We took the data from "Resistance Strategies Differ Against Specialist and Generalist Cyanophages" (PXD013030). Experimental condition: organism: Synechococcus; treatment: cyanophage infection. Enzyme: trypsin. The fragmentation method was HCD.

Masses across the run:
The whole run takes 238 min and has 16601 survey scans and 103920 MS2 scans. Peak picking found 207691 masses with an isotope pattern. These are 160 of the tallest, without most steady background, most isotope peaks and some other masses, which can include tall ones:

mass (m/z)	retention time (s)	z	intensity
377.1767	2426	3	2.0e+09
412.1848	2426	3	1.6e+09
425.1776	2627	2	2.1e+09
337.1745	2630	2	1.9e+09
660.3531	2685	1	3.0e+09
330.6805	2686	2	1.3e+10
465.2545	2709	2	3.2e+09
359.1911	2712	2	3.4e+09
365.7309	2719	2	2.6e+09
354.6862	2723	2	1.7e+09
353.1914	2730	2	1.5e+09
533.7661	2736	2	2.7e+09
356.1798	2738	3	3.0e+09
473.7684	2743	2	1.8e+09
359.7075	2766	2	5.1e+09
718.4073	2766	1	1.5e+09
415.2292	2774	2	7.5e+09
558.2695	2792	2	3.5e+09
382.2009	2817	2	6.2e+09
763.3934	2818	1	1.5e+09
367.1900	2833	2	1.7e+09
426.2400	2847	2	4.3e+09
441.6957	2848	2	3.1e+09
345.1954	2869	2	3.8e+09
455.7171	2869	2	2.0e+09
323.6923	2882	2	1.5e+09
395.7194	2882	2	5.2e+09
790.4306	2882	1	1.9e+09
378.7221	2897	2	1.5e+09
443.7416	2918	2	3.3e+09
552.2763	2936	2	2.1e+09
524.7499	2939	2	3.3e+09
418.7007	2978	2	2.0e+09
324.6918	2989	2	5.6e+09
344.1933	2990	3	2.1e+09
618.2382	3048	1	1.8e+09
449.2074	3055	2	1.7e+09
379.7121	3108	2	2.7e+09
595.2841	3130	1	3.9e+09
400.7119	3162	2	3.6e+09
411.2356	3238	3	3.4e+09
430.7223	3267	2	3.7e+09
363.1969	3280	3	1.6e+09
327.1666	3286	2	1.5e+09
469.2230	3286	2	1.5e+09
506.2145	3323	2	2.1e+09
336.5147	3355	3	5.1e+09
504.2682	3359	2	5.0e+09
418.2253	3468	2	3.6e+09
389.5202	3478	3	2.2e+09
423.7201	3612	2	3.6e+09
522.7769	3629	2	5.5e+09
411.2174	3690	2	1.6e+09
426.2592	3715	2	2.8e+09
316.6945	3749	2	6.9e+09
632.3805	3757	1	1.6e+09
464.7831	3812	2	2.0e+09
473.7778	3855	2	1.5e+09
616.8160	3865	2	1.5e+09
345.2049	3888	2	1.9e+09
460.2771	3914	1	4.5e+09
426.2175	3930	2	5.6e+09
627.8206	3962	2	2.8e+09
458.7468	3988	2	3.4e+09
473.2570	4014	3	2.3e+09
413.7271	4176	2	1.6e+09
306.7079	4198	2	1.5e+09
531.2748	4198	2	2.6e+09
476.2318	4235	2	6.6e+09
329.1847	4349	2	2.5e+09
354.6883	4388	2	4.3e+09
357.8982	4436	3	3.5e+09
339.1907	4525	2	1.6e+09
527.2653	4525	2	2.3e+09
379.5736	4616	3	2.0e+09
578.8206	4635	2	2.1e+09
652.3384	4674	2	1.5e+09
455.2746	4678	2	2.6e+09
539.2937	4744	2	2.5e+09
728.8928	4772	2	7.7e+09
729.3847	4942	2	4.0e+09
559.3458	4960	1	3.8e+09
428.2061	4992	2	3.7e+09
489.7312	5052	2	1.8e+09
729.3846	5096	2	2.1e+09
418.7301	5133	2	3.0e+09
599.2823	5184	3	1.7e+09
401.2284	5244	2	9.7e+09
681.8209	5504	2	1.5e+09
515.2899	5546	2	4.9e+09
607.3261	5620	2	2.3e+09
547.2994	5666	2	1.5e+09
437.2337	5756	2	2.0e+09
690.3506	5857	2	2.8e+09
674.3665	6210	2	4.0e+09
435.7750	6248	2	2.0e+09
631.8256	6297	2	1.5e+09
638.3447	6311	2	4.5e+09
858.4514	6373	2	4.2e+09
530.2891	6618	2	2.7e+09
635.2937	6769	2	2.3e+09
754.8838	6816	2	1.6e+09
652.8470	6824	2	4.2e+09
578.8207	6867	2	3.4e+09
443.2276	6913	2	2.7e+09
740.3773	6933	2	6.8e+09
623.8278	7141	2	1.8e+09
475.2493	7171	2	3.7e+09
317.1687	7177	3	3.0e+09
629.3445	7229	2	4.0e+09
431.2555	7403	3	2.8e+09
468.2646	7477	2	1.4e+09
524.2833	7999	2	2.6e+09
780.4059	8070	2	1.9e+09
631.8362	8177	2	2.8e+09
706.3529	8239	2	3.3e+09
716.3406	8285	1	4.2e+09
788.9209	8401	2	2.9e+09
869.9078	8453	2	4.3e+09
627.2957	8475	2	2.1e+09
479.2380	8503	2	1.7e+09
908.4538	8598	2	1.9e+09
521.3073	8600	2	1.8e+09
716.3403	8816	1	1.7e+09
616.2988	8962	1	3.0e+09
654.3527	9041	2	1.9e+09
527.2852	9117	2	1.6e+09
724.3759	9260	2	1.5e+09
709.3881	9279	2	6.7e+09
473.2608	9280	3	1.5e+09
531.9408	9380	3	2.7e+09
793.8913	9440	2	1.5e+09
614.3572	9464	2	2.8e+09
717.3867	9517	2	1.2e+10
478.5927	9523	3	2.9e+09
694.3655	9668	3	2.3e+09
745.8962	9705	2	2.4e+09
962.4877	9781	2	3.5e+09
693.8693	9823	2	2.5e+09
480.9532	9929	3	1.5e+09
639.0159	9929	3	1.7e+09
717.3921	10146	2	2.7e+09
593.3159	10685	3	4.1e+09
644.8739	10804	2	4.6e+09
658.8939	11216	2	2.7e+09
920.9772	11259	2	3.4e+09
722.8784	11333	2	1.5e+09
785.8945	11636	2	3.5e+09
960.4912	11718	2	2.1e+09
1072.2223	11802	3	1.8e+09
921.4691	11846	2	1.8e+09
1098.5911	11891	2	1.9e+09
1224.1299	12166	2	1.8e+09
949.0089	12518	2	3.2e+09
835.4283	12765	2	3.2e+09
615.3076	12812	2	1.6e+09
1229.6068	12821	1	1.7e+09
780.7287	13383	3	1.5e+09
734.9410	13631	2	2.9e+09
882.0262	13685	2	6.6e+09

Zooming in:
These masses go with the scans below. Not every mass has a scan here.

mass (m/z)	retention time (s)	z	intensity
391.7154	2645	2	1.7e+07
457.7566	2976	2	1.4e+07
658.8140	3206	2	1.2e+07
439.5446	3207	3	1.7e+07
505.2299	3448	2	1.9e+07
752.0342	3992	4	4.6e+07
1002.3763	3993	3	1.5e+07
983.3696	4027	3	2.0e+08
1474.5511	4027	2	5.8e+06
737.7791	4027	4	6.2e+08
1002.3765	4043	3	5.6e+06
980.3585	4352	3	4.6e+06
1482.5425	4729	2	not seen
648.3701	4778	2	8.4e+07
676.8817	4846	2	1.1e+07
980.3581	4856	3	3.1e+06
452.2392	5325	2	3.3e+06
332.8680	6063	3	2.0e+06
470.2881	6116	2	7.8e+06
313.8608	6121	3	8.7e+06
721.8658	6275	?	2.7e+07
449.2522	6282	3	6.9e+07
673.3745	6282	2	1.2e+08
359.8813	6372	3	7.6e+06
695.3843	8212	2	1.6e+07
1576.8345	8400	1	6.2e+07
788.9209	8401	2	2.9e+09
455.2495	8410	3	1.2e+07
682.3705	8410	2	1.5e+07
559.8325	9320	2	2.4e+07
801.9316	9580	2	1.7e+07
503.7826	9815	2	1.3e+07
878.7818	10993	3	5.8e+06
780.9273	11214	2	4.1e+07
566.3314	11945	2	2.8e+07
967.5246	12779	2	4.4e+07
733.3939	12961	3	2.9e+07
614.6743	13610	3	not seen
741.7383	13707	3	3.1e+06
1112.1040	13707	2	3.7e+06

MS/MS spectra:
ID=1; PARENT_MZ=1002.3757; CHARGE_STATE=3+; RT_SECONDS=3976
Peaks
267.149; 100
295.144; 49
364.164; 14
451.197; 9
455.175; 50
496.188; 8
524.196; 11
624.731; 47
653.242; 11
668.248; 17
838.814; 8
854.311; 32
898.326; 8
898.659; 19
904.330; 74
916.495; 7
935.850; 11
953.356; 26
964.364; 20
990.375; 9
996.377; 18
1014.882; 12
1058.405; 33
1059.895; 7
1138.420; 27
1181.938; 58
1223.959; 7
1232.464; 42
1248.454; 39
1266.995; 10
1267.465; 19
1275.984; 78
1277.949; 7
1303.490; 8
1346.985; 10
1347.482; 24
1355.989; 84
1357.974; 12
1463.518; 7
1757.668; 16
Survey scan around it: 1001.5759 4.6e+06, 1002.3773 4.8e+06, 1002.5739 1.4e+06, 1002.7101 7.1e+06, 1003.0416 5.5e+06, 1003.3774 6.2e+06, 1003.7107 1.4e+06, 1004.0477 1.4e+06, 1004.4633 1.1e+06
Assignments: 267.149 a2, 1355.989 y24^2+, 1275.984 y23^2+, 904.330 y24^3+, 1181.938 y21^2+, 455.175 b3, 295.144 b2, 624.731 y11^2+, 1232.464 y22^2+, 1248.454 y11, 1058.405 y19^2+, 854.311 y8, 1138.420 y20^2+, 953.356 y25^3+, 1347.482 y24-NH3^2+, 964.364 y17^2+, 1267.465 y23-NH3^2+, 996.377 precursor-H2O^3+, 668.248 y6, 1757.668 b15, 364.164 y3, 1014.882 y18^2+, 524.196 y4, 935.850 y16^2+, 1346.985 y24-H2O^2+, 496.188 y9^2+, 838.814 y15^2+
Proposed sequence: FFC[+57.0215]STSC[+57.0215]STGH[+57.0215]ANNEPC[+57.0215]HGEGSC[+57.0215]GC[+57.0215]K, 85%; else something unlisted, 15%

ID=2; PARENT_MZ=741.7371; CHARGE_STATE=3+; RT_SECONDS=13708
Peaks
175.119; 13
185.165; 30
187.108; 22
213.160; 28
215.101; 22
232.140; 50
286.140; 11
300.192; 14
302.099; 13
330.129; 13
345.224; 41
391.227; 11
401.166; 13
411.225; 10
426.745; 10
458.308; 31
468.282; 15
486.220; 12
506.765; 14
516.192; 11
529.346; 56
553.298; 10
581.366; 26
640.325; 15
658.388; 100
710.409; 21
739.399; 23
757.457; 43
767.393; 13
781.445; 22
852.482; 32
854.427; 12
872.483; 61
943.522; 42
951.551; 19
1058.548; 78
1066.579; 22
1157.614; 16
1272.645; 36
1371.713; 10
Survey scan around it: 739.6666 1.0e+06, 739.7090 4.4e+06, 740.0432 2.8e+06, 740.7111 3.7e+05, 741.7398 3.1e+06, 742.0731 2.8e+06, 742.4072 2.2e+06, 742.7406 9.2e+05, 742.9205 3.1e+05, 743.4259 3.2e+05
Assignments: 658.388 y6, 1058.548 y10, 872.483 y8, 529.346 y5, 232.140 y2, 757.457 y7, 943.522 y9, 345.224 y3, 1272.645 y12, 852.482 b9, 458.308 y4, 185.165 a2, 213.160 b2, 581.366 b6, 781.445 b8, 1066.579 b11, 187.108 int. VS, 215.101 int. VD, 710.409 b7, 951.551 b10, 1157.614 y11, 468.282 b5, 300.192 b3, 302.099 int. DAD, 401.166 int. DVDA, 330.129 int. DVD, 175.119 y1, 286.140 int. AVD, 411.225 int. PAIE, 1371.713 y13, 553.298 int. PAIEAA
Proposed sequence: IVSPAIEAAVDVDADVEALLGR, 99%

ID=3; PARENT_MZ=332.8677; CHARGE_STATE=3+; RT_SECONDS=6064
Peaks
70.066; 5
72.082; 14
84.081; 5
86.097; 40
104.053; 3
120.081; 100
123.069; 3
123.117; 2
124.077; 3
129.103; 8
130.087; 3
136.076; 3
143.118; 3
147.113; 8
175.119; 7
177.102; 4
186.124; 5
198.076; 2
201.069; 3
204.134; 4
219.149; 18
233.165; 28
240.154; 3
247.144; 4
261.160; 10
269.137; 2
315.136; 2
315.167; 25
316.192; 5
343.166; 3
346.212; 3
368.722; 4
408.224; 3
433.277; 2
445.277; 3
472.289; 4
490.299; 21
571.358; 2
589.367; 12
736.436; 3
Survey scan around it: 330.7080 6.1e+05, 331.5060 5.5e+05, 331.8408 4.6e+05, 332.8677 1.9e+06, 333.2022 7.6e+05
Assignments: 120.081 imm F, 86.097 imm L/I, 233.165 a2, 490.299 y4, 219.149 int. FV-CO, 72.082 imm V, 589.367 y5, 261.160 b2, 147.113 y1, 129.103 y1-H2O, 84.081 imm K-NH3, 472.289 y4-H2O, 368.722 y6^2+, 247.144 int. FV, 130.087 y1-NH3, 736.436 y6, 433.277 y3, 571.358 y5-H2O
Proposed sequence: FLFVGTK[+57.0215]K, 70%; else something unlisted, 30%

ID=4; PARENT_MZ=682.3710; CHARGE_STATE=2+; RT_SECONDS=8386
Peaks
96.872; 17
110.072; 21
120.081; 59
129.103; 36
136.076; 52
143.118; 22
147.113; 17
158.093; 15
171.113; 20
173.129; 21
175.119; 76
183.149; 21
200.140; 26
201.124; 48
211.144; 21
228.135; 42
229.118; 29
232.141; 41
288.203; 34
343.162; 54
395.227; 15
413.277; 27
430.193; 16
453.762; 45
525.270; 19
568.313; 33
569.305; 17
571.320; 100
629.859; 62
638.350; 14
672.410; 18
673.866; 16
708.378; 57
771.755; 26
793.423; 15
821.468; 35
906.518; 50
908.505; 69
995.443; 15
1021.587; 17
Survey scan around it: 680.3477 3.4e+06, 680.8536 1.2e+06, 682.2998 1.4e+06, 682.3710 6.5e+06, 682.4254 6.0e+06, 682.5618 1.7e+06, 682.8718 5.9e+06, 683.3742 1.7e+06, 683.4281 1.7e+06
Assignments: 571.320 y5, 175.119 y1, 908.505 y8, 708.378 y6, 343.162 b3, 201.124 a2, 228.135 int. LN, 821.468 y7, 288.203 y2, 568.313 y10^2+, 229.118 b2, 200.140 int. LN-CO, 110.072 imm H, 525.270 b5-H2O, 1021.587 y9, 673.866 precursor-NH3^2+, 793.423 b7, 158.093 y1-NH3, 638.350 b6-H2O
Proposed sequence: DLNLSLHPGELR, 99%

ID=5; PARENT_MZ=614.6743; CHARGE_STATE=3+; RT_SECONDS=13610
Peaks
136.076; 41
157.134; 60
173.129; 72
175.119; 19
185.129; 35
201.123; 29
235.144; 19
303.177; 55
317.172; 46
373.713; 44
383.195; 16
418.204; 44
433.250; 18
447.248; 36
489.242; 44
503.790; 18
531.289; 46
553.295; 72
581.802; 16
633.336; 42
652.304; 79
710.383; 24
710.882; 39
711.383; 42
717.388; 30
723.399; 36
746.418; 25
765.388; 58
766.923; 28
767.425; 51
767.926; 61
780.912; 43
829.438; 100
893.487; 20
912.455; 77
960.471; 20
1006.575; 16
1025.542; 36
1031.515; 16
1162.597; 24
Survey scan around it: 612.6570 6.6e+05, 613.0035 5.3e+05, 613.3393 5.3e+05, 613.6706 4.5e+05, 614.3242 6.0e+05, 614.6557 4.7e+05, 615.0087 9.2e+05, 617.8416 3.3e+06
Assignments: 829.438 y15^2+, 652.304 y6, 912.455 y8, 553.295 y15^3+, 157.134 a2, 765.388 y7, 303.177 y3, 489.242 y5, 418.204 y4, 780.912 y14^2+, 633.336 int. PDGLLH, 136.076 imm Y, 723.399 y13^2+, 1025.542 y9, 185.129 b2, 1162.597 y10, 175.119 y1, 581.802 y10^2+, 383.195 y7^2+
Proposed sequence: LAPDGLLHLFLYADAGR, 90%
Further peaks fit a co-eluting peptide: YVSYALLAGDASVLQDR [z=3] - 531.289 y4, 717.388 y6, 960.471 y9, 1031.515 y10

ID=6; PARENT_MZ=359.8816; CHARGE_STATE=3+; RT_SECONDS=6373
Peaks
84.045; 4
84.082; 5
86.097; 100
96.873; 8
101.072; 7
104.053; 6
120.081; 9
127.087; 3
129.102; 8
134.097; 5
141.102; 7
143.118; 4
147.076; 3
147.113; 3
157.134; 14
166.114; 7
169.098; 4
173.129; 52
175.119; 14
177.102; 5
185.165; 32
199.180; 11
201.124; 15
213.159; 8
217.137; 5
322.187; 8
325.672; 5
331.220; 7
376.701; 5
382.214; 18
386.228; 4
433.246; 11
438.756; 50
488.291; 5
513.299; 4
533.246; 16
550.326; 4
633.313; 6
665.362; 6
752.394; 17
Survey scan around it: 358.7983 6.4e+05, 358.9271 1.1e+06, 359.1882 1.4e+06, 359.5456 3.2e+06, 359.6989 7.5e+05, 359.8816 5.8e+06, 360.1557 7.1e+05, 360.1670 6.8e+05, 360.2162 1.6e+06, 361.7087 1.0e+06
Assignments: 86.097 imm L/I, 173.129 a2, 438.756 y7^2+, 185.165 int. VI-CO, 382.214 y6^2+, 201.124 b2, 175.119 y1, 120.081 imm F, 213.159 int. VI, 331.220 y2, 166.114 y2^2+, 633.313 y5-NH3, 488.291 y8^2+, 325.672 y5^2+
Proposed sequence: TVIIGFDRR selected as M+1, 85%; else something unlisted, 15%

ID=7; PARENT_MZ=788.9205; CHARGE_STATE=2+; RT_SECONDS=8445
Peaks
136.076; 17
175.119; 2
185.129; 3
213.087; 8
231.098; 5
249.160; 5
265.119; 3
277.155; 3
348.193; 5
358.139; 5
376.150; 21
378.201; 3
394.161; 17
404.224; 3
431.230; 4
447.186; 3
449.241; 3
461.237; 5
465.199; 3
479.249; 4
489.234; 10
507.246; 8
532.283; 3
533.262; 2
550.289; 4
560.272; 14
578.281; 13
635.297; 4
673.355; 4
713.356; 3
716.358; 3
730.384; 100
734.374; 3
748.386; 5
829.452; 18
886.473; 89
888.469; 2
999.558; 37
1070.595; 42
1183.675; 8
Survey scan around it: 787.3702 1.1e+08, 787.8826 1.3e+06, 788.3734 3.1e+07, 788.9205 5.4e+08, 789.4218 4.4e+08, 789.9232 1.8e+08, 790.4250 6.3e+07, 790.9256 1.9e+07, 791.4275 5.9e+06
Assignments: 730.384 y7, 886.473 y9, 1070.595 y11, 999.558 y10, 376.150 b3-H2O, 829.452 y8, 394.161 b3, 136.076 imm Y, 560.272 b5-H2O, 578.281 b5, 489.234 b4-H2O, 1183.675 y12, 213.087 b2-H2O, 507.246 b4, 231.098 b2, 748.386 b7, 249.160 int. YI-CO, 348.193 int. YIA, 550.289 a5, 479.249 a4, 673.355 b6-H2O, 449.241 int. TYIA, 713.356 y7-NH3, 378.201 int. TYI, 265.119 int. TY, 277.155 int. YI, 404.224 y4, 185.129 int. IA, 532.283 y5, 175.119 y1
Proposed sequence: ETYIALGVPTQSAAR, 99%

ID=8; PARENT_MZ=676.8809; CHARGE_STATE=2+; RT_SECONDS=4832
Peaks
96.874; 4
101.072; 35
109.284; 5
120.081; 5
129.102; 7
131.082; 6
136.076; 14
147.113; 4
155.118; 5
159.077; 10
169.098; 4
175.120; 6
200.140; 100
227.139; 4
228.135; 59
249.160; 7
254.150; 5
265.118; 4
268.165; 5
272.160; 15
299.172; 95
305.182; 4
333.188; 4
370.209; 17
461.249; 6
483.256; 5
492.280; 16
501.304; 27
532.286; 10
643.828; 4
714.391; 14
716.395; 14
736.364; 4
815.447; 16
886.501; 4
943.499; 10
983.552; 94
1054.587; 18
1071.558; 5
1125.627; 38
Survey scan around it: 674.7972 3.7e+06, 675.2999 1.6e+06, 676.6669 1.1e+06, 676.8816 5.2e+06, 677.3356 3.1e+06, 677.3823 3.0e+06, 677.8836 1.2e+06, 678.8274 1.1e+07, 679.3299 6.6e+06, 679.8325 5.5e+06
Assignments: 200.140 a2, 299.172 b3, 983.552 y10, 228.135 b2, 1125.627 y12, 101.072 a1, 501.304 y5, 1054.587 y11, 370.209 b4, 492.280 y10^2+, 716.395 y7, 159.077 int. AS, 129.102 y1-H2O, 131.082 int. AS-CO, 268.165 int. PAV, 483.256 int. PAVSQ, 886.501 y9, 169.098 int. AP, 147.113 y1, 305.182 y3
Proposed sequence: [+57.0215]-AVAAPAVSQPVASK, 70%; else something unlisted, 30%

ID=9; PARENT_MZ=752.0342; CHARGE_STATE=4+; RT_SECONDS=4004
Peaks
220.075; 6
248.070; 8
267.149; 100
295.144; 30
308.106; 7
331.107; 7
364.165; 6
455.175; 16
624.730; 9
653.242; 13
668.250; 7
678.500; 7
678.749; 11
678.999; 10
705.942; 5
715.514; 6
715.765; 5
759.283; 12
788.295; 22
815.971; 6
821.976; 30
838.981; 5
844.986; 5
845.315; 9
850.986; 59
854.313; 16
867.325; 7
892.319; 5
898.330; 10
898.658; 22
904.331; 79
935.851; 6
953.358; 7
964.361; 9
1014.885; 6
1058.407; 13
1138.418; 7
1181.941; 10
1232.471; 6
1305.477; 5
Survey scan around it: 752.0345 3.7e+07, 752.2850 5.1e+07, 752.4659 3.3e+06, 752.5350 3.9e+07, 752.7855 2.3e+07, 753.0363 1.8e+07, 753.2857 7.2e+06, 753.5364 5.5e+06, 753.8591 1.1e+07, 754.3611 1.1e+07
The same neutral mass as scan 1, at another charge and at about the same time. A modification may sit on another residue here, which would move the fragments between the two sites. Shared peaks include scan 1's y17^2+, y18^2+, y19^2+, y20^2+, y21^2+, y22^2+, y24^3+ and y25^3+.
Assignments: 267.149 a2, 904.331 y24^3+, 850.986 y23^3+, 295.144 b2, 821.976 y22^3+, 788.295 y21^3+, 854.313 y8, 455.175 b3, 653.242 y11^2+, 1058.407 y19^2+, 759.283 y20^3+, 678.749 y24^4+ 13C, 1181.941 y21^2+, 678.999 y24^4+ 13C2, 964.361 y17^2+, 248.070 int. C[+57.0215]S, 867.325 y15^2+, 953.358 y25^3+, 1138.418 y20^2+, 308.106 int. FC[+57.0215], 668.250 y6, 678.500 y24^4+, 1232.471 y22^2+, 935.851 y16^2+, 220.075 int. C[+57.0215]S-CO, 364.165 y3, 1014.885 y18^2+, 1305.477 y11, 705.942 y19^3+
Proposed sequence: FFC[+57.0215]STSC[+57.0215]STGHANNEPC[+57.0215]H[+57.0215]GEGSC[+57.0215]GC[+57.0215]K, 70%; else something unlisted, 30%

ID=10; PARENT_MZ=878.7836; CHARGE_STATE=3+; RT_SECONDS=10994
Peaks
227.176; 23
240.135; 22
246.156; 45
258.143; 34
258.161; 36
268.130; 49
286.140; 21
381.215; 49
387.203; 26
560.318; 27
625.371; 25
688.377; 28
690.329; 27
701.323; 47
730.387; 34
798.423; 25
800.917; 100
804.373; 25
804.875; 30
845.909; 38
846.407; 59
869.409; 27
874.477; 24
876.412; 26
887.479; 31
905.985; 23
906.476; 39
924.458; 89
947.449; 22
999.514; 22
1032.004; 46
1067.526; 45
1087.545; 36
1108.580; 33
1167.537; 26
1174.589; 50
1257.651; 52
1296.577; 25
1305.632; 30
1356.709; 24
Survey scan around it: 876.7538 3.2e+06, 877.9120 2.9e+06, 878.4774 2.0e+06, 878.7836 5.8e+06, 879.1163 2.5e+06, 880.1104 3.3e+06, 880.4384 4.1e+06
Assignments: 924.458 y17^2+, 1174.589 y22^2+, 701.323 y7, 1032.004 y19^2+, 246.156 y2, 1067.526 y20^2+, 258.161 a2, 387.203 b3, 1296.577 y12
Proposed sequence: WVTLASQPLEVIHC[+57.0215]QGLPGDADAR selected as M+1, 90%

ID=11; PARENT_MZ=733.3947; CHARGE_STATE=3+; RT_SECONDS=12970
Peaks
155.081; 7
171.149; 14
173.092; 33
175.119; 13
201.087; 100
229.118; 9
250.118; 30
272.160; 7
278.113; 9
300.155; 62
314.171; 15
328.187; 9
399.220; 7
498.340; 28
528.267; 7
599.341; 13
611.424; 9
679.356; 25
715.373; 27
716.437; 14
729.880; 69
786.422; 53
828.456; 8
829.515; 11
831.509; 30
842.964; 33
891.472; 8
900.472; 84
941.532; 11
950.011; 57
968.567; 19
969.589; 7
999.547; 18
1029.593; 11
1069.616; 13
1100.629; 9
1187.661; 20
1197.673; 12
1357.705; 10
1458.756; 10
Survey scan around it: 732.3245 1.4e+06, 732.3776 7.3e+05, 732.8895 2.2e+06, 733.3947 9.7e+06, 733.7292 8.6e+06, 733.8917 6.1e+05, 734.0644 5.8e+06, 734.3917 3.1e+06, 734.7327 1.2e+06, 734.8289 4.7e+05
Assignments: 201.087 b2, 900.472 y16^2+, 729.880 y13^2+, 300.155 b3, 950.011 y17^2+, 786.422 y14^2+, 842.964 y15^2+, 173.092 a2, 831.509 y7, 498.340 y4, 679.356 y12^2+, 968.567 y8, 999.547 y18^2+, 314.171 int. VVD, 175.119 y1, 1069.616 y9, 599.341 y11^2+, 1197.673 y11, 1458.756 y13, 1357.705 y12, 328.187 int. EVV, 611.424 y5, 229.118 int. EV, 891.472 y16-H2O^2+, 399.220 b4, 272.160 a3
Proposed sequence: AEVVDLLTC[+57.0215]GATHGYLPLLR, 99%

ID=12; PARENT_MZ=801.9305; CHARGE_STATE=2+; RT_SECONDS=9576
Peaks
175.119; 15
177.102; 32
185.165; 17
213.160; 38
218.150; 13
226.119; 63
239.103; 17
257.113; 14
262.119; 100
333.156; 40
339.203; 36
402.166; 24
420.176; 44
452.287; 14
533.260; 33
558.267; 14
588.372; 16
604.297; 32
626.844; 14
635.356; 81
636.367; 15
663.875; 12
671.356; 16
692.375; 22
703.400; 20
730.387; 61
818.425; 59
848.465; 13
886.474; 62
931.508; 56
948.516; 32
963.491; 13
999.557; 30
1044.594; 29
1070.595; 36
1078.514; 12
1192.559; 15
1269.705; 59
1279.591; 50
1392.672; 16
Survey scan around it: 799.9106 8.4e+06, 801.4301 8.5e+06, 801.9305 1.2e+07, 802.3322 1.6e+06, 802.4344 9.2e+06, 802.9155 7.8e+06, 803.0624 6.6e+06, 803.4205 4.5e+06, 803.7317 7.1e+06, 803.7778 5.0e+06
Compared with scan 7, the neutral mass is about 26.02 Da heavier. Recurring here: that scan's y1, y7, y9, y10 and y11. Moved by the same mass: scan 7's b2 to 257.113, b3 to 420.176, b4 to 533.260, b5 to 604.297.
Assignments: 886.474 y9, 730.387 y7, 420.176 b3, 1070.595 y11, 533.260 b4, 604.297 b5, 999.557 y10, 402.166 b3-H2O, 239.103 b2-H2O, 175.119 y1, 257.113 b2
Proposed sequence: [+26.0157]-ETYIALGVPTQSAAR, 90%

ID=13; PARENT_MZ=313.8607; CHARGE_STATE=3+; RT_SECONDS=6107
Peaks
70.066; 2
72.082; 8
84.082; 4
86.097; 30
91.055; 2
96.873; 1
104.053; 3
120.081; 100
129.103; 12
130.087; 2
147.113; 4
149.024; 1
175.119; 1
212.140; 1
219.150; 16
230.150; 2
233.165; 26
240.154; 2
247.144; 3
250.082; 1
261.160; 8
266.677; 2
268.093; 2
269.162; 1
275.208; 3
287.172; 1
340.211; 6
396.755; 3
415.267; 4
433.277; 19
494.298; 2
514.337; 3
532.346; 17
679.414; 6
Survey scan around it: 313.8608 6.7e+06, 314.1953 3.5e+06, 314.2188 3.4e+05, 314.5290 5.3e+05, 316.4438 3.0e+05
Assignments: 120.081 imm F, 86.097 imm L/I, 233.165 a2, 433.277 y4, 532.346 y5, 219.150 int. FV-CO, 129.103 y1-H2O, 261.160 b2, 72.082 imm V, 340.211 y6^2+, 679.414 y6, 415.267 y4-H2O, 84.082 imm K-NH3, 147.113 y1, 247.144 int. FV, 396.755 y7^2+, 514.337 y5-H2O, 275.208 y2, 130.087 y1-NH3, 266.677 y5^2+, 230.150 int. TK, 269.162 int. GTK-H2O, 287.172 int. GTK, 212.140 int. TK-H2O
Proposed sequence: FLFVGTKK, 99%

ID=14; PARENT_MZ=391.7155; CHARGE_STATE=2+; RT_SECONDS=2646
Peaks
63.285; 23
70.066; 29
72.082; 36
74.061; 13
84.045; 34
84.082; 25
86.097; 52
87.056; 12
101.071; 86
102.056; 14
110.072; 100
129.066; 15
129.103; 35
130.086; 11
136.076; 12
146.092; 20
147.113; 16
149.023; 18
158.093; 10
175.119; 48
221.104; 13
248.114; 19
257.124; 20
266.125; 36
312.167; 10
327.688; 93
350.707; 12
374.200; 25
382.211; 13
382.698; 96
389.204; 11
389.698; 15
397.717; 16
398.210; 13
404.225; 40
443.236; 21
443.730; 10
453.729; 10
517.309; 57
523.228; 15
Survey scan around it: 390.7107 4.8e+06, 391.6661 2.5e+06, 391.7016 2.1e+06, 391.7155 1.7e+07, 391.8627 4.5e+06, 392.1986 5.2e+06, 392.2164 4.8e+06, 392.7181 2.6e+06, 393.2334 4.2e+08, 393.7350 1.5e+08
Assignments: 110.072 imm H, 327.688 y5^2+, 101.071 a2, 517.309 y4, 86.097 imm L/I, 175.119 y1, 404.225 y3, 266.125 b3, 84.045 imm Q-NH3, 248.114 b3-H2O, 129.066 b2, 74.061 imm T, 158.093 y1-NH3
Proposed sequence: GAHLTQR, 95%

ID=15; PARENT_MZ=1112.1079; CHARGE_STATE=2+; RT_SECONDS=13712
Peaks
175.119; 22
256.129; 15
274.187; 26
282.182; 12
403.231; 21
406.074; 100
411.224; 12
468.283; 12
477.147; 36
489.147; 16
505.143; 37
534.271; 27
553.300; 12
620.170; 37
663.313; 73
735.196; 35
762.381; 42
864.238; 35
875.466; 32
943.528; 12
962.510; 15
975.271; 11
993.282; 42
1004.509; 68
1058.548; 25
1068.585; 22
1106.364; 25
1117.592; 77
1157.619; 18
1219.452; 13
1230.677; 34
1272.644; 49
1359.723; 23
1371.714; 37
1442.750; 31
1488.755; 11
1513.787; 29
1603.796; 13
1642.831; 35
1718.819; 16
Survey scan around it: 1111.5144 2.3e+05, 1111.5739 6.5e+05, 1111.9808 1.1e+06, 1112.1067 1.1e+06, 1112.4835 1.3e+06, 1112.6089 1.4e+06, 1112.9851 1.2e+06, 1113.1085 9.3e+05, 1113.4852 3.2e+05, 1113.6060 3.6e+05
Same neutral mass as scan 2, in a different charge state and at about the same time. Recurring here: that scan's b5, y1, y9, y10, y11, y12 and y13.
Assignments: 1272.644 y12, 1371.714 y13, 1642.831 y16, 1442.750 y14, 1513.787 y15, 1058.548 y10, 175.119 y1, 1157.619 y11, 962.510 y19^2+, 256.129 int. SPA, 468.283 b5, 411.224 int. PAIE, 553.300 int. PAIEAA, 943.528 y9, 282.182 b3-H2O
Proposed sequence: IVSPAIEAAVDVDADVEALLGR, 90%

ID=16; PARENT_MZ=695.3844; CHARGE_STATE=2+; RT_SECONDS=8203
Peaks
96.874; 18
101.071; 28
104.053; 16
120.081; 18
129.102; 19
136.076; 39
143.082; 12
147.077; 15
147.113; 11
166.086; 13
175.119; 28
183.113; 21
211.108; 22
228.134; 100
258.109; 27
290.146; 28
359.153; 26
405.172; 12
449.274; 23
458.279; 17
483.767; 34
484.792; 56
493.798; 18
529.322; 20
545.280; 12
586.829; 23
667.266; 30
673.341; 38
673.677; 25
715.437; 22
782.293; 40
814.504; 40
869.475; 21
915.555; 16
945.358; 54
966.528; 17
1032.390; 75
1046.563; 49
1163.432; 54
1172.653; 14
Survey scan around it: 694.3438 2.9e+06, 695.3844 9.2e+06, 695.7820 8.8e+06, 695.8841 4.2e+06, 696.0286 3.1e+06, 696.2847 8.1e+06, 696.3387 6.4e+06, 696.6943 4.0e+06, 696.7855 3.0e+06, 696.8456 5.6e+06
Assignments: 484.792 b10-H2O^2+, 814.504 b8, 258.109 int. AAD, 359.153 int. TAAD, 449.274 b9-H2O^2+, 586.829 b12^2+, 715.437 b7, 529.322 b11^2+, 493.798 b10^2+, 458.279 b9^2+, 915.555 b9, 147.077 y2, 1172.653 b12
Proposed sequence: KSVVTTVVTAADAAG, 99%

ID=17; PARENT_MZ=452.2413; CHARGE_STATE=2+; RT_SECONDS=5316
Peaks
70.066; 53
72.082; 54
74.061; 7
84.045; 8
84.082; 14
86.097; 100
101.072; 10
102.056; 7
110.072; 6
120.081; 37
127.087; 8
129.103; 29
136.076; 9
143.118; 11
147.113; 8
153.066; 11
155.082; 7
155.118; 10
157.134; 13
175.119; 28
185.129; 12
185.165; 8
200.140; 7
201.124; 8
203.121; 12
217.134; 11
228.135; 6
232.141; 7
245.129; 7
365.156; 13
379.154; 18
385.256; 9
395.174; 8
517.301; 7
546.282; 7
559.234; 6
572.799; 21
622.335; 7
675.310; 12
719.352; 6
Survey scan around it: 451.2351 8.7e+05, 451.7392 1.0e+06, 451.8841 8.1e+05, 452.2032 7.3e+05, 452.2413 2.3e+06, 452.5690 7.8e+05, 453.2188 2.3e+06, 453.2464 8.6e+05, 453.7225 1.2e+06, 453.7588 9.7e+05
Assignments: 86.097 imm L/I, 175.119 y1, 157.134 a2, 185.129 b2, 101.072 imm Q, 84.045 imm Q-NH3, 232.141 y2, 719.352 y6
Proposed sequence: IALMQDGR, 90%

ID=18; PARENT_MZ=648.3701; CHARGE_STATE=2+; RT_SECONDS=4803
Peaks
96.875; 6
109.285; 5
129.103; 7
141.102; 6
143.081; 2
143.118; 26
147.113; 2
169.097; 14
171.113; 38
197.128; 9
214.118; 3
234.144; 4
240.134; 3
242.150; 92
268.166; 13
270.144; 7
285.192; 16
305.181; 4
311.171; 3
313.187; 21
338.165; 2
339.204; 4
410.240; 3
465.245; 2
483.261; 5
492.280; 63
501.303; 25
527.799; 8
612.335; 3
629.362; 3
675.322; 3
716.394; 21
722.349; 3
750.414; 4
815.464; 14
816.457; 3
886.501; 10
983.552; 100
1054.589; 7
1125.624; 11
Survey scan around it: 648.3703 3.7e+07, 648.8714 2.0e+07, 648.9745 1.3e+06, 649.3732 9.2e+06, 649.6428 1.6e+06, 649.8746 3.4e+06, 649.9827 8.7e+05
Assignments: 983.552 y10, 242.150 b3, 492.280 y10^2+, 171.113 b2, 143.118 a2, 501.303 y5, 313.187 b4, 716.394 y7, 285.192 a4, 169.097 int. AP, 815.464 y8, 268.166 int. PAV, 1125.624 y12, 886.501 y9, 197.128 int. PV, 527.799 y11^2+, 1054.589 y11, 129.103 y1-H2O, 141.102 int. AP-CO, 305.181 y3, 234.144 y2, 339.204 int. VAAP, 410.240 b5, 240.134 int. AAP, 629.362 y6, 612.335 y6-NH3, 311.171 int. AAPA, 143.081 int. AA, 147.113 y1
Proposed sequence: AVAAPAVSQPVASK, 99%

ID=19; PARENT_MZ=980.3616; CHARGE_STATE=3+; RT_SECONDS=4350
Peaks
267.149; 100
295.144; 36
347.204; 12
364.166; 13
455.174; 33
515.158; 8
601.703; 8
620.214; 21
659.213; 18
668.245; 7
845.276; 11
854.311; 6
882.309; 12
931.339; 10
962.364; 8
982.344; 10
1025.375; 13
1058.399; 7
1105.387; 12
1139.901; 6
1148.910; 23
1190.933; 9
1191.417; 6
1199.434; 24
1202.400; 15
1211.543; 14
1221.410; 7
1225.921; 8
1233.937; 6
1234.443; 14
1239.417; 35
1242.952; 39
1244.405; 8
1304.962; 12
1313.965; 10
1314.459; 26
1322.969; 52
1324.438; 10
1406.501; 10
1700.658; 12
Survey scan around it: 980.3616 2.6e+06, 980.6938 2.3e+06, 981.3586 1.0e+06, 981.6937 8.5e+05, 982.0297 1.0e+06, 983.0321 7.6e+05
Against scan 1, the neutral mass is about 66.04 Da lighter. Recurring here: scan 1's b2, b3 and y3. Shifted by that mass, divided by the ion's charge: scan 1's y17^2+ to 931.339, y19^2+ to 1025.375, y20^2+ to 1105.387, y21^2+ to 1148.910, y22^2+ to 1199.434.
Assignments: 267.149 a2, 1322.969 y24^2+, 1242.952 y23^2+, 295.144 b2, 1239.417 y11, 455.174 b3, 1314.459 y24-NH3^2+, 1199.434 y22^2+, 1148.910 y21^2+, 620.214 y11^2+, 659.213 y6, 1234.443 y23-NH3^2+, 364.166 y3, 1025.375 y19^2+, 1105.387 y20^2+, 1700.658 b15, 882.309 y24^3+, 845.276 y8, 1313.965 y24-H2O^2+, 931.339 y17^2+, 982.344 y9, 1190.933 y22-NH3^2+, 515.158 y4, 1221.410 y11-H2O, 1139.901 y21-H2O^2+, 1233.937 y23-H2O^2+
Proposed sequence: FFC[+57.0215]STSC[+57.0215]STGHANNEPC[+57.0215]HGEGSC[+47.9847]GC[+57.0215]K, 90%

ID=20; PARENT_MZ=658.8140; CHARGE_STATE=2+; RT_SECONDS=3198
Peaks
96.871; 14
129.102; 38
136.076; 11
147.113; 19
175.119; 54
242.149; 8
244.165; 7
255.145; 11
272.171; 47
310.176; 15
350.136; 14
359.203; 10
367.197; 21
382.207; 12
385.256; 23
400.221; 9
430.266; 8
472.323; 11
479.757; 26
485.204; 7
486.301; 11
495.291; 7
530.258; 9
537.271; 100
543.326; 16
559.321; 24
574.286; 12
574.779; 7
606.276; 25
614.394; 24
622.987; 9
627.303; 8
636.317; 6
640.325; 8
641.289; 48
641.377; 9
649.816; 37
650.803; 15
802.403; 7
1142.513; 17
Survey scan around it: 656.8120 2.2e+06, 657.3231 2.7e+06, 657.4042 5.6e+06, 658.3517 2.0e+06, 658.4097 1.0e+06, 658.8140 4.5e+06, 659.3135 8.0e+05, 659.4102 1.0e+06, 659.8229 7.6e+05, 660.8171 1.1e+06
Assignments: 537.271 y9^2+, 175.119 y1, 649.816 precursor-H2O^2+, 479.757 y8^2+, 1142.513 b11, 574.286 y5, 802.403 y7
Proposed sequence: AGDDRVEQAAER, 90%

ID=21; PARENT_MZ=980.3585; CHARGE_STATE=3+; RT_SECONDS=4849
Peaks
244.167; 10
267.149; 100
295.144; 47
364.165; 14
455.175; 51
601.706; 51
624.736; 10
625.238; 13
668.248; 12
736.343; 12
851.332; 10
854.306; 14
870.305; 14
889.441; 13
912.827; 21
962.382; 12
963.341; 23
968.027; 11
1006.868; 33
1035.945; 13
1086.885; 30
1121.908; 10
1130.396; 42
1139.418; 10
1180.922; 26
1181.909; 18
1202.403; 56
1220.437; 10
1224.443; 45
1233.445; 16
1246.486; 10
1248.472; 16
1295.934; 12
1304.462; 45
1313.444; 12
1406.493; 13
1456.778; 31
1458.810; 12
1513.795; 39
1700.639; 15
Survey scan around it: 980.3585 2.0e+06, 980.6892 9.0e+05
Assignments: 267.149 a2, 455.175 b3, 295.144 b2, 1700.639 b15, 364.165 y3, 854.306 y8, 625.238 b5-H2O, 668.248 y6
Proposed sequence: FFC[+57.0215]STSC[+57.0215]STGHANNEPC[+47.9847]HGEGSC[+57.0215]GC[+57.0215]K, 35%; else something unlisted, 65%

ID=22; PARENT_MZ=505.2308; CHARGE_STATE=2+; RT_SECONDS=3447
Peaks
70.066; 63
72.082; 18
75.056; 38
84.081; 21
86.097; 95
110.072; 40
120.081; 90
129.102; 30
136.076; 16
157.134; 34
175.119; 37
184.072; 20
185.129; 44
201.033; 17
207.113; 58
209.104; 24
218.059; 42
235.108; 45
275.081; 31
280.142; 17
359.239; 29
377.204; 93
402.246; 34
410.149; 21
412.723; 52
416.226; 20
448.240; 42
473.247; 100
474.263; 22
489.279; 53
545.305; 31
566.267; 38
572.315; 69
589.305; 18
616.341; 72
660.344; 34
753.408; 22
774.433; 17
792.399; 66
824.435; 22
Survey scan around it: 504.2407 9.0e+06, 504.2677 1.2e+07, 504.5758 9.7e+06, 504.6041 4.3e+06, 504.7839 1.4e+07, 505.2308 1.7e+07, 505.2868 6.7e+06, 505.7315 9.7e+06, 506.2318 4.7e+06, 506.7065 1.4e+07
Assignments: 473.247 y5, 572.315 y6, 792.399 y8, 70.066 imm P, 218.059 b2, 175.119 y1, 275.081 b3, 416.226 y4, 72.082 imm V, 136.076 imm Y
Proposed sequence: GC[+57.0215]GYVGPSGR, 99%
Further peaks fit a co-eluting peptide: IAAHAADIAR [z=2] - 185.129 b2, 359.239 y3, 545.305 y5, 616.341 y6, 824.435 y8

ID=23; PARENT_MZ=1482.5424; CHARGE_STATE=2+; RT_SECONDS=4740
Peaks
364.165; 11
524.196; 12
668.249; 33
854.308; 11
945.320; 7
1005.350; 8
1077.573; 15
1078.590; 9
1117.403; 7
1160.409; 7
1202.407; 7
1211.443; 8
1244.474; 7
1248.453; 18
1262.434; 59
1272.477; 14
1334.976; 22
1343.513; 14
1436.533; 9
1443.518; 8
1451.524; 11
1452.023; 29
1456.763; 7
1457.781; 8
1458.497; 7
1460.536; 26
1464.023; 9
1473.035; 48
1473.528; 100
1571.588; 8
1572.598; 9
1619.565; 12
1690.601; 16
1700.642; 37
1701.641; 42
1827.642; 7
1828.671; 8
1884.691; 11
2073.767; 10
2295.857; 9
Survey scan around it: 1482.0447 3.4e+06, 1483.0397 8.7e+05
Assignments: 1473.528 precursor-H2O^2+, 1701.641 b15 13C, 1700.642 b15, 668.249 y6, 1272.477 b11, 1343.513 b12, 524.196 y4, 854.308 y8, 364.165 y3, 1572.598 b14 13C, 1571.588 b14, 1117.403 b10-H2O, 1244.474 a11
Proposed sequence: FFC[+57.0215]STSC[+57.0215]STGHANNEPC[+57.0215]H[+15.9949]GEGSC[+57.0215]GC[+57.0215]K, 20%; else FFC[+57.0215]STSC[+57.0215]STGHANNEP[+15.9949]C[+57.0215]HGEGSC[+57.0215]GC[+57.0215]K, 10%; else something unlisted, 70%
Same sequence; the site is what is uncertain.

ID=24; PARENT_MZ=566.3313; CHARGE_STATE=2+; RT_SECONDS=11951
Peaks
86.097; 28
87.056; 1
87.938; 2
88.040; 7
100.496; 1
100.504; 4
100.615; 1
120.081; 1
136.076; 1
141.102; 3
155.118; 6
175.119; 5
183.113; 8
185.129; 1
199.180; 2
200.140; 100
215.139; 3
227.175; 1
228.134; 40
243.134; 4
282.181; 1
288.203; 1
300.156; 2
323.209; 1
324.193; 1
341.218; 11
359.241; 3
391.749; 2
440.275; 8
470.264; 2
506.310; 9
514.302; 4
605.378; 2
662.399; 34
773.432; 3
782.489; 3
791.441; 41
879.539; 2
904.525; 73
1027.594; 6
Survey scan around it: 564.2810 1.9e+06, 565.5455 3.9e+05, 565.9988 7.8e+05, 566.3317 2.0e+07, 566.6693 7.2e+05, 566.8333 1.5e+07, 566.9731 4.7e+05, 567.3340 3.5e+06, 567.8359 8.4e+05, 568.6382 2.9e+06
Assignments: 200.140 a2, 904.525 y8, 791.441 y7, 228.134 b2, 662.399 y6, 86.097 imm L/I, 341.218 b3, 506.310 y4, 175.119 y1, 243.134 int. LE, 359.241 y3, 215.139 int. LE-CO, 605.378 y5, 199.180 int. IL-CO, 300.156 int. LEG, 470.264 b4, 324.193 b3-NH3, 323.209 b3-H2O, 120.081 imm F, 288.203 y2, 227.175 int. IL, 185.129 int. AL, 87.056 a1
Proposed sequence: NILEGVFALR, 99%

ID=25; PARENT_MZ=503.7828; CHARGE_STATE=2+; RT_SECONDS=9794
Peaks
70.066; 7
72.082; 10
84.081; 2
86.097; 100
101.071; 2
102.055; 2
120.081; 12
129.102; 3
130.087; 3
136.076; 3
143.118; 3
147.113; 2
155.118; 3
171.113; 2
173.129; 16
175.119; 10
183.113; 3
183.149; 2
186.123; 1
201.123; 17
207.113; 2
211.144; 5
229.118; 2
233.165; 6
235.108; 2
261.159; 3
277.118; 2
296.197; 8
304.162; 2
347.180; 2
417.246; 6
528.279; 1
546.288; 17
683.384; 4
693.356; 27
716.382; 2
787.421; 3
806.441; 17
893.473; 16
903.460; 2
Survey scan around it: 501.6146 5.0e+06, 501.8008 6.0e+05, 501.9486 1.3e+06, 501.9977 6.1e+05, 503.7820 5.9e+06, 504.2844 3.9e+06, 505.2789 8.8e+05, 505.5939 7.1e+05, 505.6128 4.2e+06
Assignments: 86.097 imm L/I, 693.356 y5, 201.123 b2, 806.441 y6, 546.288 y4, 173.129 a2, 893.473 y7, 120.081 imm F, 175.119 y1, 296.197 b3-H2O, 417.246 y3, 233.165 int. LF-CO, 183.113 b2-H2O, 261.159 int. LF, 102.055 imm E, 304.162 y2, 347.180 y5^2+, 277.118 int. FE, 528.279 y4-H2O
Proposed sequence: LSLFEIER, 99%

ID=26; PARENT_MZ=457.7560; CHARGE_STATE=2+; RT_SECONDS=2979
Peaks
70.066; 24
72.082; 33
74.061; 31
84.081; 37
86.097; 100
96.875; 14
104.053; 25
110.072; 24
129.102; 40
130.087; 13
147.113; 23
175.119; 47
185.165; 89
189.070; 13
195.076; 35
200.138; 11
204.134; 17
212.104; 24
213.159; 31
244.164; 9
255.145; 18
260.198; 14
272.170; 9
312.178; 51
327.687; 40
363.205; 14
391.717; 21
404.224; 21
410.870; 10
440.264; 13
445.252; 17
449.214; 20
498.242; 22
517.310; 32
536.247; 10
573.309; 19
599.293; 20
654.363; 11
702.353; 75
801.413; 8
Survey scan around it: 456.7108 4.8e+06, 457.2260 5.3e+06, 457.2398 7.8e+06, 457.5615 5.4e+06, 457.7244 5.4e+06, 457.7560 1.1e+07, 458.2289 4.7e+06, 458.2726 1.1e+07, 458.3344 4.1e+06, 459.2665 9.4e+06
Assignments: 86.097 imm L/I, 185.165 a2, 702.353 y6, 175.119 y1, 72.082 imm V, 213.159 b2, 573.309 y5, 445.252 y4
Proposed sequence: LVEQAQAR, 99%

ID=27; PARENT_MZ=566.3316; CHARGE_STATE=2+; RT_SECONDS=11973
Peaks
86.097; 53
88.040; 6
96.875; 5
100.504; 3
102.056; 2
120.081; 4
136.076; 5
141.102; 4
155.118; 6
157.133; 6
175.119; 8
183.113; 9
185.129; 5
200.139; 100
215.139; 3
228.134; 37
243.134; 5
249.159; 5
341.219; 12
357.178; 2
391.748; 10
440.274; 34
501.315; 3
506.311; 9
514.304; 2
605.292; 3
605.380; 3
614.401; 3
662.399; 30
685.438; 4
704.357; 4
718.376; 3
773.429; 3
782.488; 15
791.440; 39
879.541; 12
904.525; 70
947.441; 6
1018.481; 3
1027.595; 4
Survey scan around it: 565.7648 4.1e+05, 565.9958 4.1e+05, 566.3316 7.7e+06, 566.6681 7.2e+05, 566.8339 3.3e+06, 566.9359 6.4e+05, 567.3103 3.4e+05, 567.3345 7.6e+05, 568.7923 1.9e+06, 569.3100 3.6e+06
The same precursor as scan 24 and at about the same time. The peaks in common include scan 24's b2, b3, y1, y4, y5, y6, y7 and y8.
Assignments: 200.139 a2, 904.525 y8, 86.097 imm L/I, 791.440 y7, 228.134 b2, 662.399 y6, 341.219 b3, 506.311 y4, 175.119 y1, 157.133 int. AL-CO, 185.129 int. AL, 243.134 int. LE, 120.081 imm F, 215.139 int. LE-CO, 605.380 y5, 102.056 imm E
Proposed sequence: NILEGVFALR, 98%

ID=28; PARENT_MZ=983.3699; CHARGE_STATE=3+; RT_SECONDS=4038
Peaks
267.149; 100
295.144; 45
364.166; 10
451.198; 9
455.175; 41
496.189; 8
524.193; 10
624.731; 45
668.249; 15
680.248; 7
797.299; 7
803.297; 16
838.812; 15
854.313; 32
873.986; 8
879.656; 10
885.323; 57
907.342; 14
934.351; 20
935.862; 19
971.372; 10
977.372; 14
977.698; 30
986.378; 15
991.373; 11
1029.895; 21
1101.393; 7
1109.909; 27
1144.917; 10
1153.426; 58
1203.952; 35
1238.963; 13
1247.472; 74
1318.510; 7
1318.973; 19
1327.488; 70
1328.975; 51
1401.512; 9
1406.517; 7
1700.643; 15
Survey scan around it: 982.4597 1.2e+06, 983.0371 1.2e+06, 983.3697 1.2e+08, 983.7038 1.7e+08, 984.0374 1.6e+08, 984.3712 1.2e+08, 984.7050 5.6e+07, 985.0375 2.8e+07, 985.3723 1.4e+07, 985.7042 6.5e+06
Relative to scan 1, this peptide measures about 57.02 Da lighter. Recurring here: that scan's b3, y3, y4, y6, y8, y9^2+, y11^2+ and y15^2+. Shifted by that mass, divided by the ion's charge: scan 1's b15 to 1700.643, y16^2+ to 907.342, y17^2+ to 935.862, y18^2+ to 986.378, y19^2+ to 1029.895.
Assignments: 267.149 a2, 1247.472 y23^2+, 1327.488 y24^2+, 1153.426 y21^2+, 885.323 y24^3+, 295.144 b2, 624.731 y11^2+, 455.175 b3, 1203.952 y22^2+, 854.313 y8, 977.698 precursor-NH3^3+, 1109.909 y20^2+, 1029.895 y19^2+, 934.351 y25^3+, 1318.973 y24-NH3^2+, 935.862 y17^2+, 803.297 y14^2+, 668.249 y6, 1700.643 b15, 986.378 y18^2+, 838.812 y15^2+, 977.372 precursor-H2O^3+, 907.342 y16^2+, 1238.963 y23-NH3^2+, 991.373 y9, 1144.917 y21-NH3^2+, 364.166 y3, 524.193 y4, 496.189 y9^2+, 680.248 y12-H2O^2+, 1101.393 y20-NH3^2+, 797.299 y7
Proposed sequence: FFC[+57.0215]STSC[+57.0215]STGHANNEPC[+57.0215]HGEGSC[+57.0215]GC[+57.0215]K, 99%

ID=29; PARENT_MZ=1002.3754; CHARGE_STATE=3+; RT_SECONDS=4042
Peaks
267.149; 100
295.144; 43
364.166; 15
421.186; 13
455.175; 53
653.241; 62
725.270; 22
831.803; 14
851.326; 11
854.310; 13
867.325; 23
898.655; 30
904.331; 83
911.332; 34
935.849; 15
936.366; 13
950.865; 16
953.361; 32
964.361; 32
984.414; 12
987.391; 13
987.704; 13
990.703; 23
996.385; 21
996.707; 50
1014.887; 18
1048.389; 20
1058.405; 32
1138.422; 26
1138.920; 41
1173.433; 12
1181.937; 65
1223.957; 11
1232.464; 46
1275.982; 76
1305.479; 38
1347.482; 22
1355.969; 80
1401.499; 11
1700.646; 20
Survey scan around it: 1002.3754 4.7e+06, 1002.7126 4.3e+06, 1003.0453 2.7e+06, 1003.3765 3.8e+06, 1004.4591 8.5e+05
Assignments: no assignments
Proposed sequence: none found

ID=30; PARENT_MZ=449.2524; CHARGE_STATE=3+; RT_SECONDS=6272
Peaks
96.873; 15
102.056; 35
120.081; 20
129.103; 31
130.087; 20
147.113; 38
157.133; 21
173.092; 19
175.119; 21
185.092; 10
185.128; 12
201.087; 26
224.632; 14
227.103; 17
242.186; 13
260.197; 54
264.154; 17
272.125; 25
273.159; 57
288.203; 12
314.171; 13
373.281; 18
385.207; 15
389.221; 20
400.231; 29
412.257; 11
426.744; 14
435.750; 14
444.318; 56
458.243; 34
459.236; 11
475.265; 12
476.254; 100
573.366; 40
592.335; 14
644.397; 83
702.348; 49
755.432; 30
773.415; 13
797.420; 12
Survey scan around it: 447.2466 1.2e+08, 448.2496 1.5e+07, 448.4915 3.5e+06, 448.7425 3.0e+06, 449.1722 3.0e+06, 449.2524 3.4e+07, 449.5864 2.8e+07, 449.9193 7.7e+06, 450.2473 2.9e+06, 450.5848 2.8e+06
Assignments: 476.254 b4, 644.397 y6, 444.318 y4, 260.197 y2, 702.348 b6, 573.366 y5, 147.113 y1, 102.056 imm E, 458.243 b4-H2O, 129.103 y1-H2O, 755.432 y7-H2O, 201.087 int. EA, 272.125 int. AEA, 157.133 int. AI-CO, 389.221 b3, 130.087 y1-NH3, 173.092 int. EA-CO, 373.281 y3, 227.103 int. PE, 385.207 int. AEAI, 426.744 y8-H2O^2+, 435.750 y8^2+, 314.171 int. EAI, 242.186 b2, 185.128 int. AI, 412.257 b4-CH4SO, 185.092 int. SP
Proposed sequence: KLM[+15.9949]SPEAEAILK, 99%

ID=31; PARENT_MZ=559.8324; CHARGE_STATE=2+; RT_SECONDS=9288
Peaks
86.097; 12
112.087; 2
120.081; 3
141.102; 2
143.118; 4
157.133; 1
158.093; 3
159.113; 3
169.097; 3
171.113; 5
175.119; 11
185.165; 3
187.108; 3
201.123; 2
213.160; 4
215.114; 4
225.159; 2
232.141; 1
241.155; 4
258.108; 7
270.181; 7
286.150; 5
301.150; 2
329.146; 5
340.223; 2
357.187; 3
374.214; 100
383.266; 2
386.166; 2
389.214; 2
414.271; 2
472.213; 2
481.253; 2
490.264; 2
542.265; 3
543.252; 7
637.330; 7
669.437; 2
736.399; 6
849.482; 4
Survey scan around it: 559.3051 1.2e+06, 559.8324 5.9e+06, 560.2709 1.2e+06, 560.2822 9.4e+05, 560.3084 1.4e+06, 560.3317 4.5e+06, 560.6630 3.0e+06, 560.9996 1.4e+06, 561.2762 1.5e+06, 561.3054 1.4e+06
Assignments: 86.097 imm L/I, 270.181 b3, 637.330 y6, 736.399 y7, 171.113 b2, 849.482 y8, 143.118 a2, 187.108 y2-NH3, 120.081 imm F, 383.266 b4, 490.264 y5, 389.214 y4
Proposed sequence: GLVLVFTGQGK, 99%

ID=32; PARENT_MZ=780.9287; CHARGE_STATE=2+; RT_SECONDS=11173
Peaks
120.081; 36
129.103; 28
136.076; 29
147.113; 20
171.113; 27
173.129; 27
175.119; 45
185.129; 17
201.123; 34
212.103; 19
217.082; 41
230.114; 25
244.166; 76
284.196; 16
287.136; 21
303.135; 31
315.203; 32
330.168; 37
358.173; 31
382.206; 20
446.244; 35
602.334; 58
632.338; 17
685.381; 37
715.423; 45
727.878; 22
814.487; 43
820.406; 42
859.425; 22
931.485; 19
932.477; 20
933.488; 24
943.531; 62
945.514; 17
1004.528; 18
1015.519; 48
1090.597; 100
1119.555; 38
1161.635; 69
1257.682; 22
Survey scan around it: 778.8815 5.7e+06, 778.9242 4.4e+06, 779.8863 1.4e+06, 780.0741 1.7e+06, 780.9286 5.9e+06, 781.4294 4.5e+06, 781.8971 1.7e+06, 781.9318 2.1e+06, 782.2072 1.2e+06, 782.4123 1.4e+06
Assignments: 1090.597 y10, 244.166 y2, 1161.635 y11, 943.531 y9, 602.334 y6, 715.423 y7, 814.487 y8, 120.081 imm F, 446.244 y4, 315.203 y3, 358.173 int. GTQA, 129.103 y1-H2O, 171.113 b2, 230.114 int. TQ, 287.136 int. GTQ, 147.113 y1, 382.206 b4-H2O, 212.103 int. TQ-H2O
Proposed sequence: IGTQAFEVIGVMAPK, 99%

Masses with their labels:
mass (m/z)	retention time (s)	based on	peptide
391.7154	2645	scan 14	GAHLTQR
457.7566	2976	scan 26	LVEQAQAR
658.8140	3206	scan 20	AGDDRVEQAAER
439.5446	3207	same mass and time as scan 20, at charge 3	AGDDRVEQAAER
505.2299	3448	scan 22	GC[+57.0215]GYVGPSGR
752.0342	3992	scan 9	FFC[+57.0215]STSC[+57.0215]STGHANNEPC[+57.0215]H[+57.0215]GEGSC[+57.0215]GC[+57.0215]K (uncertain)
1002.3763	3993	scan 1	FFC[+57.0215]STSC[+57.0215]STGH[+57.0215]ANNEPC[+57.0215]HGEGSC[+57.0215]GC[+57.0215]K
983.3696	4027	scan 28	FFC[+57.0215]STSC[+57.0215]STGHANNEPC[+57.0215]HGEGSC[+57.0215]GC[+57.0215]K
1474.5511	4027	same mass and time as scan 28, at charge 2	FFC[+57.0215]STSC[+57.0215]STGHANNEPC[+57.0215]HGEGSC[+57.0215]GC[+57.0215]K
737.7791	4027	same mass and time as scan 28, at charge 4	FFC[+57.0215]STSC[+57.0215]STGHANNEPC[+57.0215]HGEGSC[+57.0215]GC[+57.0215]K
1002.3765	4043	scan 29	no label
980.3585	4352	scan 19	FFC[+57.0215]STSC[+57.0215]STGHANNEPC[+57.0215]HGEGSC[+47.9847]GC[+57.0215]K
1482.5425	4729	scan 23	FFC[+57.0215]STSC[+57.0215]STGHANNEPC[+57.0215]H[+15.9949]GEGSC[+57.0215]GC[+57.0215]K (only a guess)
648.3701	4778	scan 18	AVAAPAVSQPVASK
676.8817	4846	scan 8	[+57.0215]-AVAAPAVSQPVASK (uncertain)
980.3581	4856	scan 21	FFC[+57.0215]STSC[+57.0215]STGHANNEPC[+47.9847]HGEGSC[+57.0215]GC[+57.0215]K (only a guess)
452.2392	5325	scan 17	IALMQDGR
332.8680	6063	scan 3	FLFVGTK[+57.0215]K (uncertain)
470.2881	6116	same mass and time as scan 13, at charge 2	FLFVGTKK
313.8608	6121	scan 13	FLFVGTKK
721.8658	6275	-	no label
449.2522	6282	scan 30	KLM[+15.9949]SPEAEAILK
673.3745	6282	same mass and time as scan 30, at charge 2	KLM[+15.9949]SPEAEAILK
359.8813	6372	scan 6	TVIIGFDRR selected as M+1
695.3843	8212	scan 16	KSVVTTVVTAADAAG
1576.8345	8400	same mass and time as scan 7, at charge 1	ETYIALGVPTQSAAR
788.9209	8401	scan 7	ETYIALGVPTQSAAR
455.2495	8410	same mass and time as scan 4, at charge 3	DLNLSLHPGELR
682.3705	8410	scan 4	DLNLSLHPGELR
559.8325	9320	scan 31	GLVLVFTGQGK
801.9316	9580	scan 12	[+26.0157]-ETYIALGVPTQSAAR
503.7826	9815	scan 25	LSLFEIER
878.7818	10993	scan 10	WVTLASQPLEVIHC[+57.0215]QGLPGDADAR selected as M+1
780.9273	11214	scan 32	IGTQAFEVIGVMAPK
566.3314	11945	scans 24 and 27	NILEGVFALR
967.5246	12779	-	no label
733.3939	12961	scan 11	AEVVDLLTC[+57.0215]GATHGYLPLLR
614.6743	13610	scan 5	LAPDGLLHLFLYADAGR
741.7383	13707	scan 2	IVSPAIEAAVDVDADVEALLGR
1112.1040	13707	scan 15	IVSPAIEAAVDVDADVEALLGR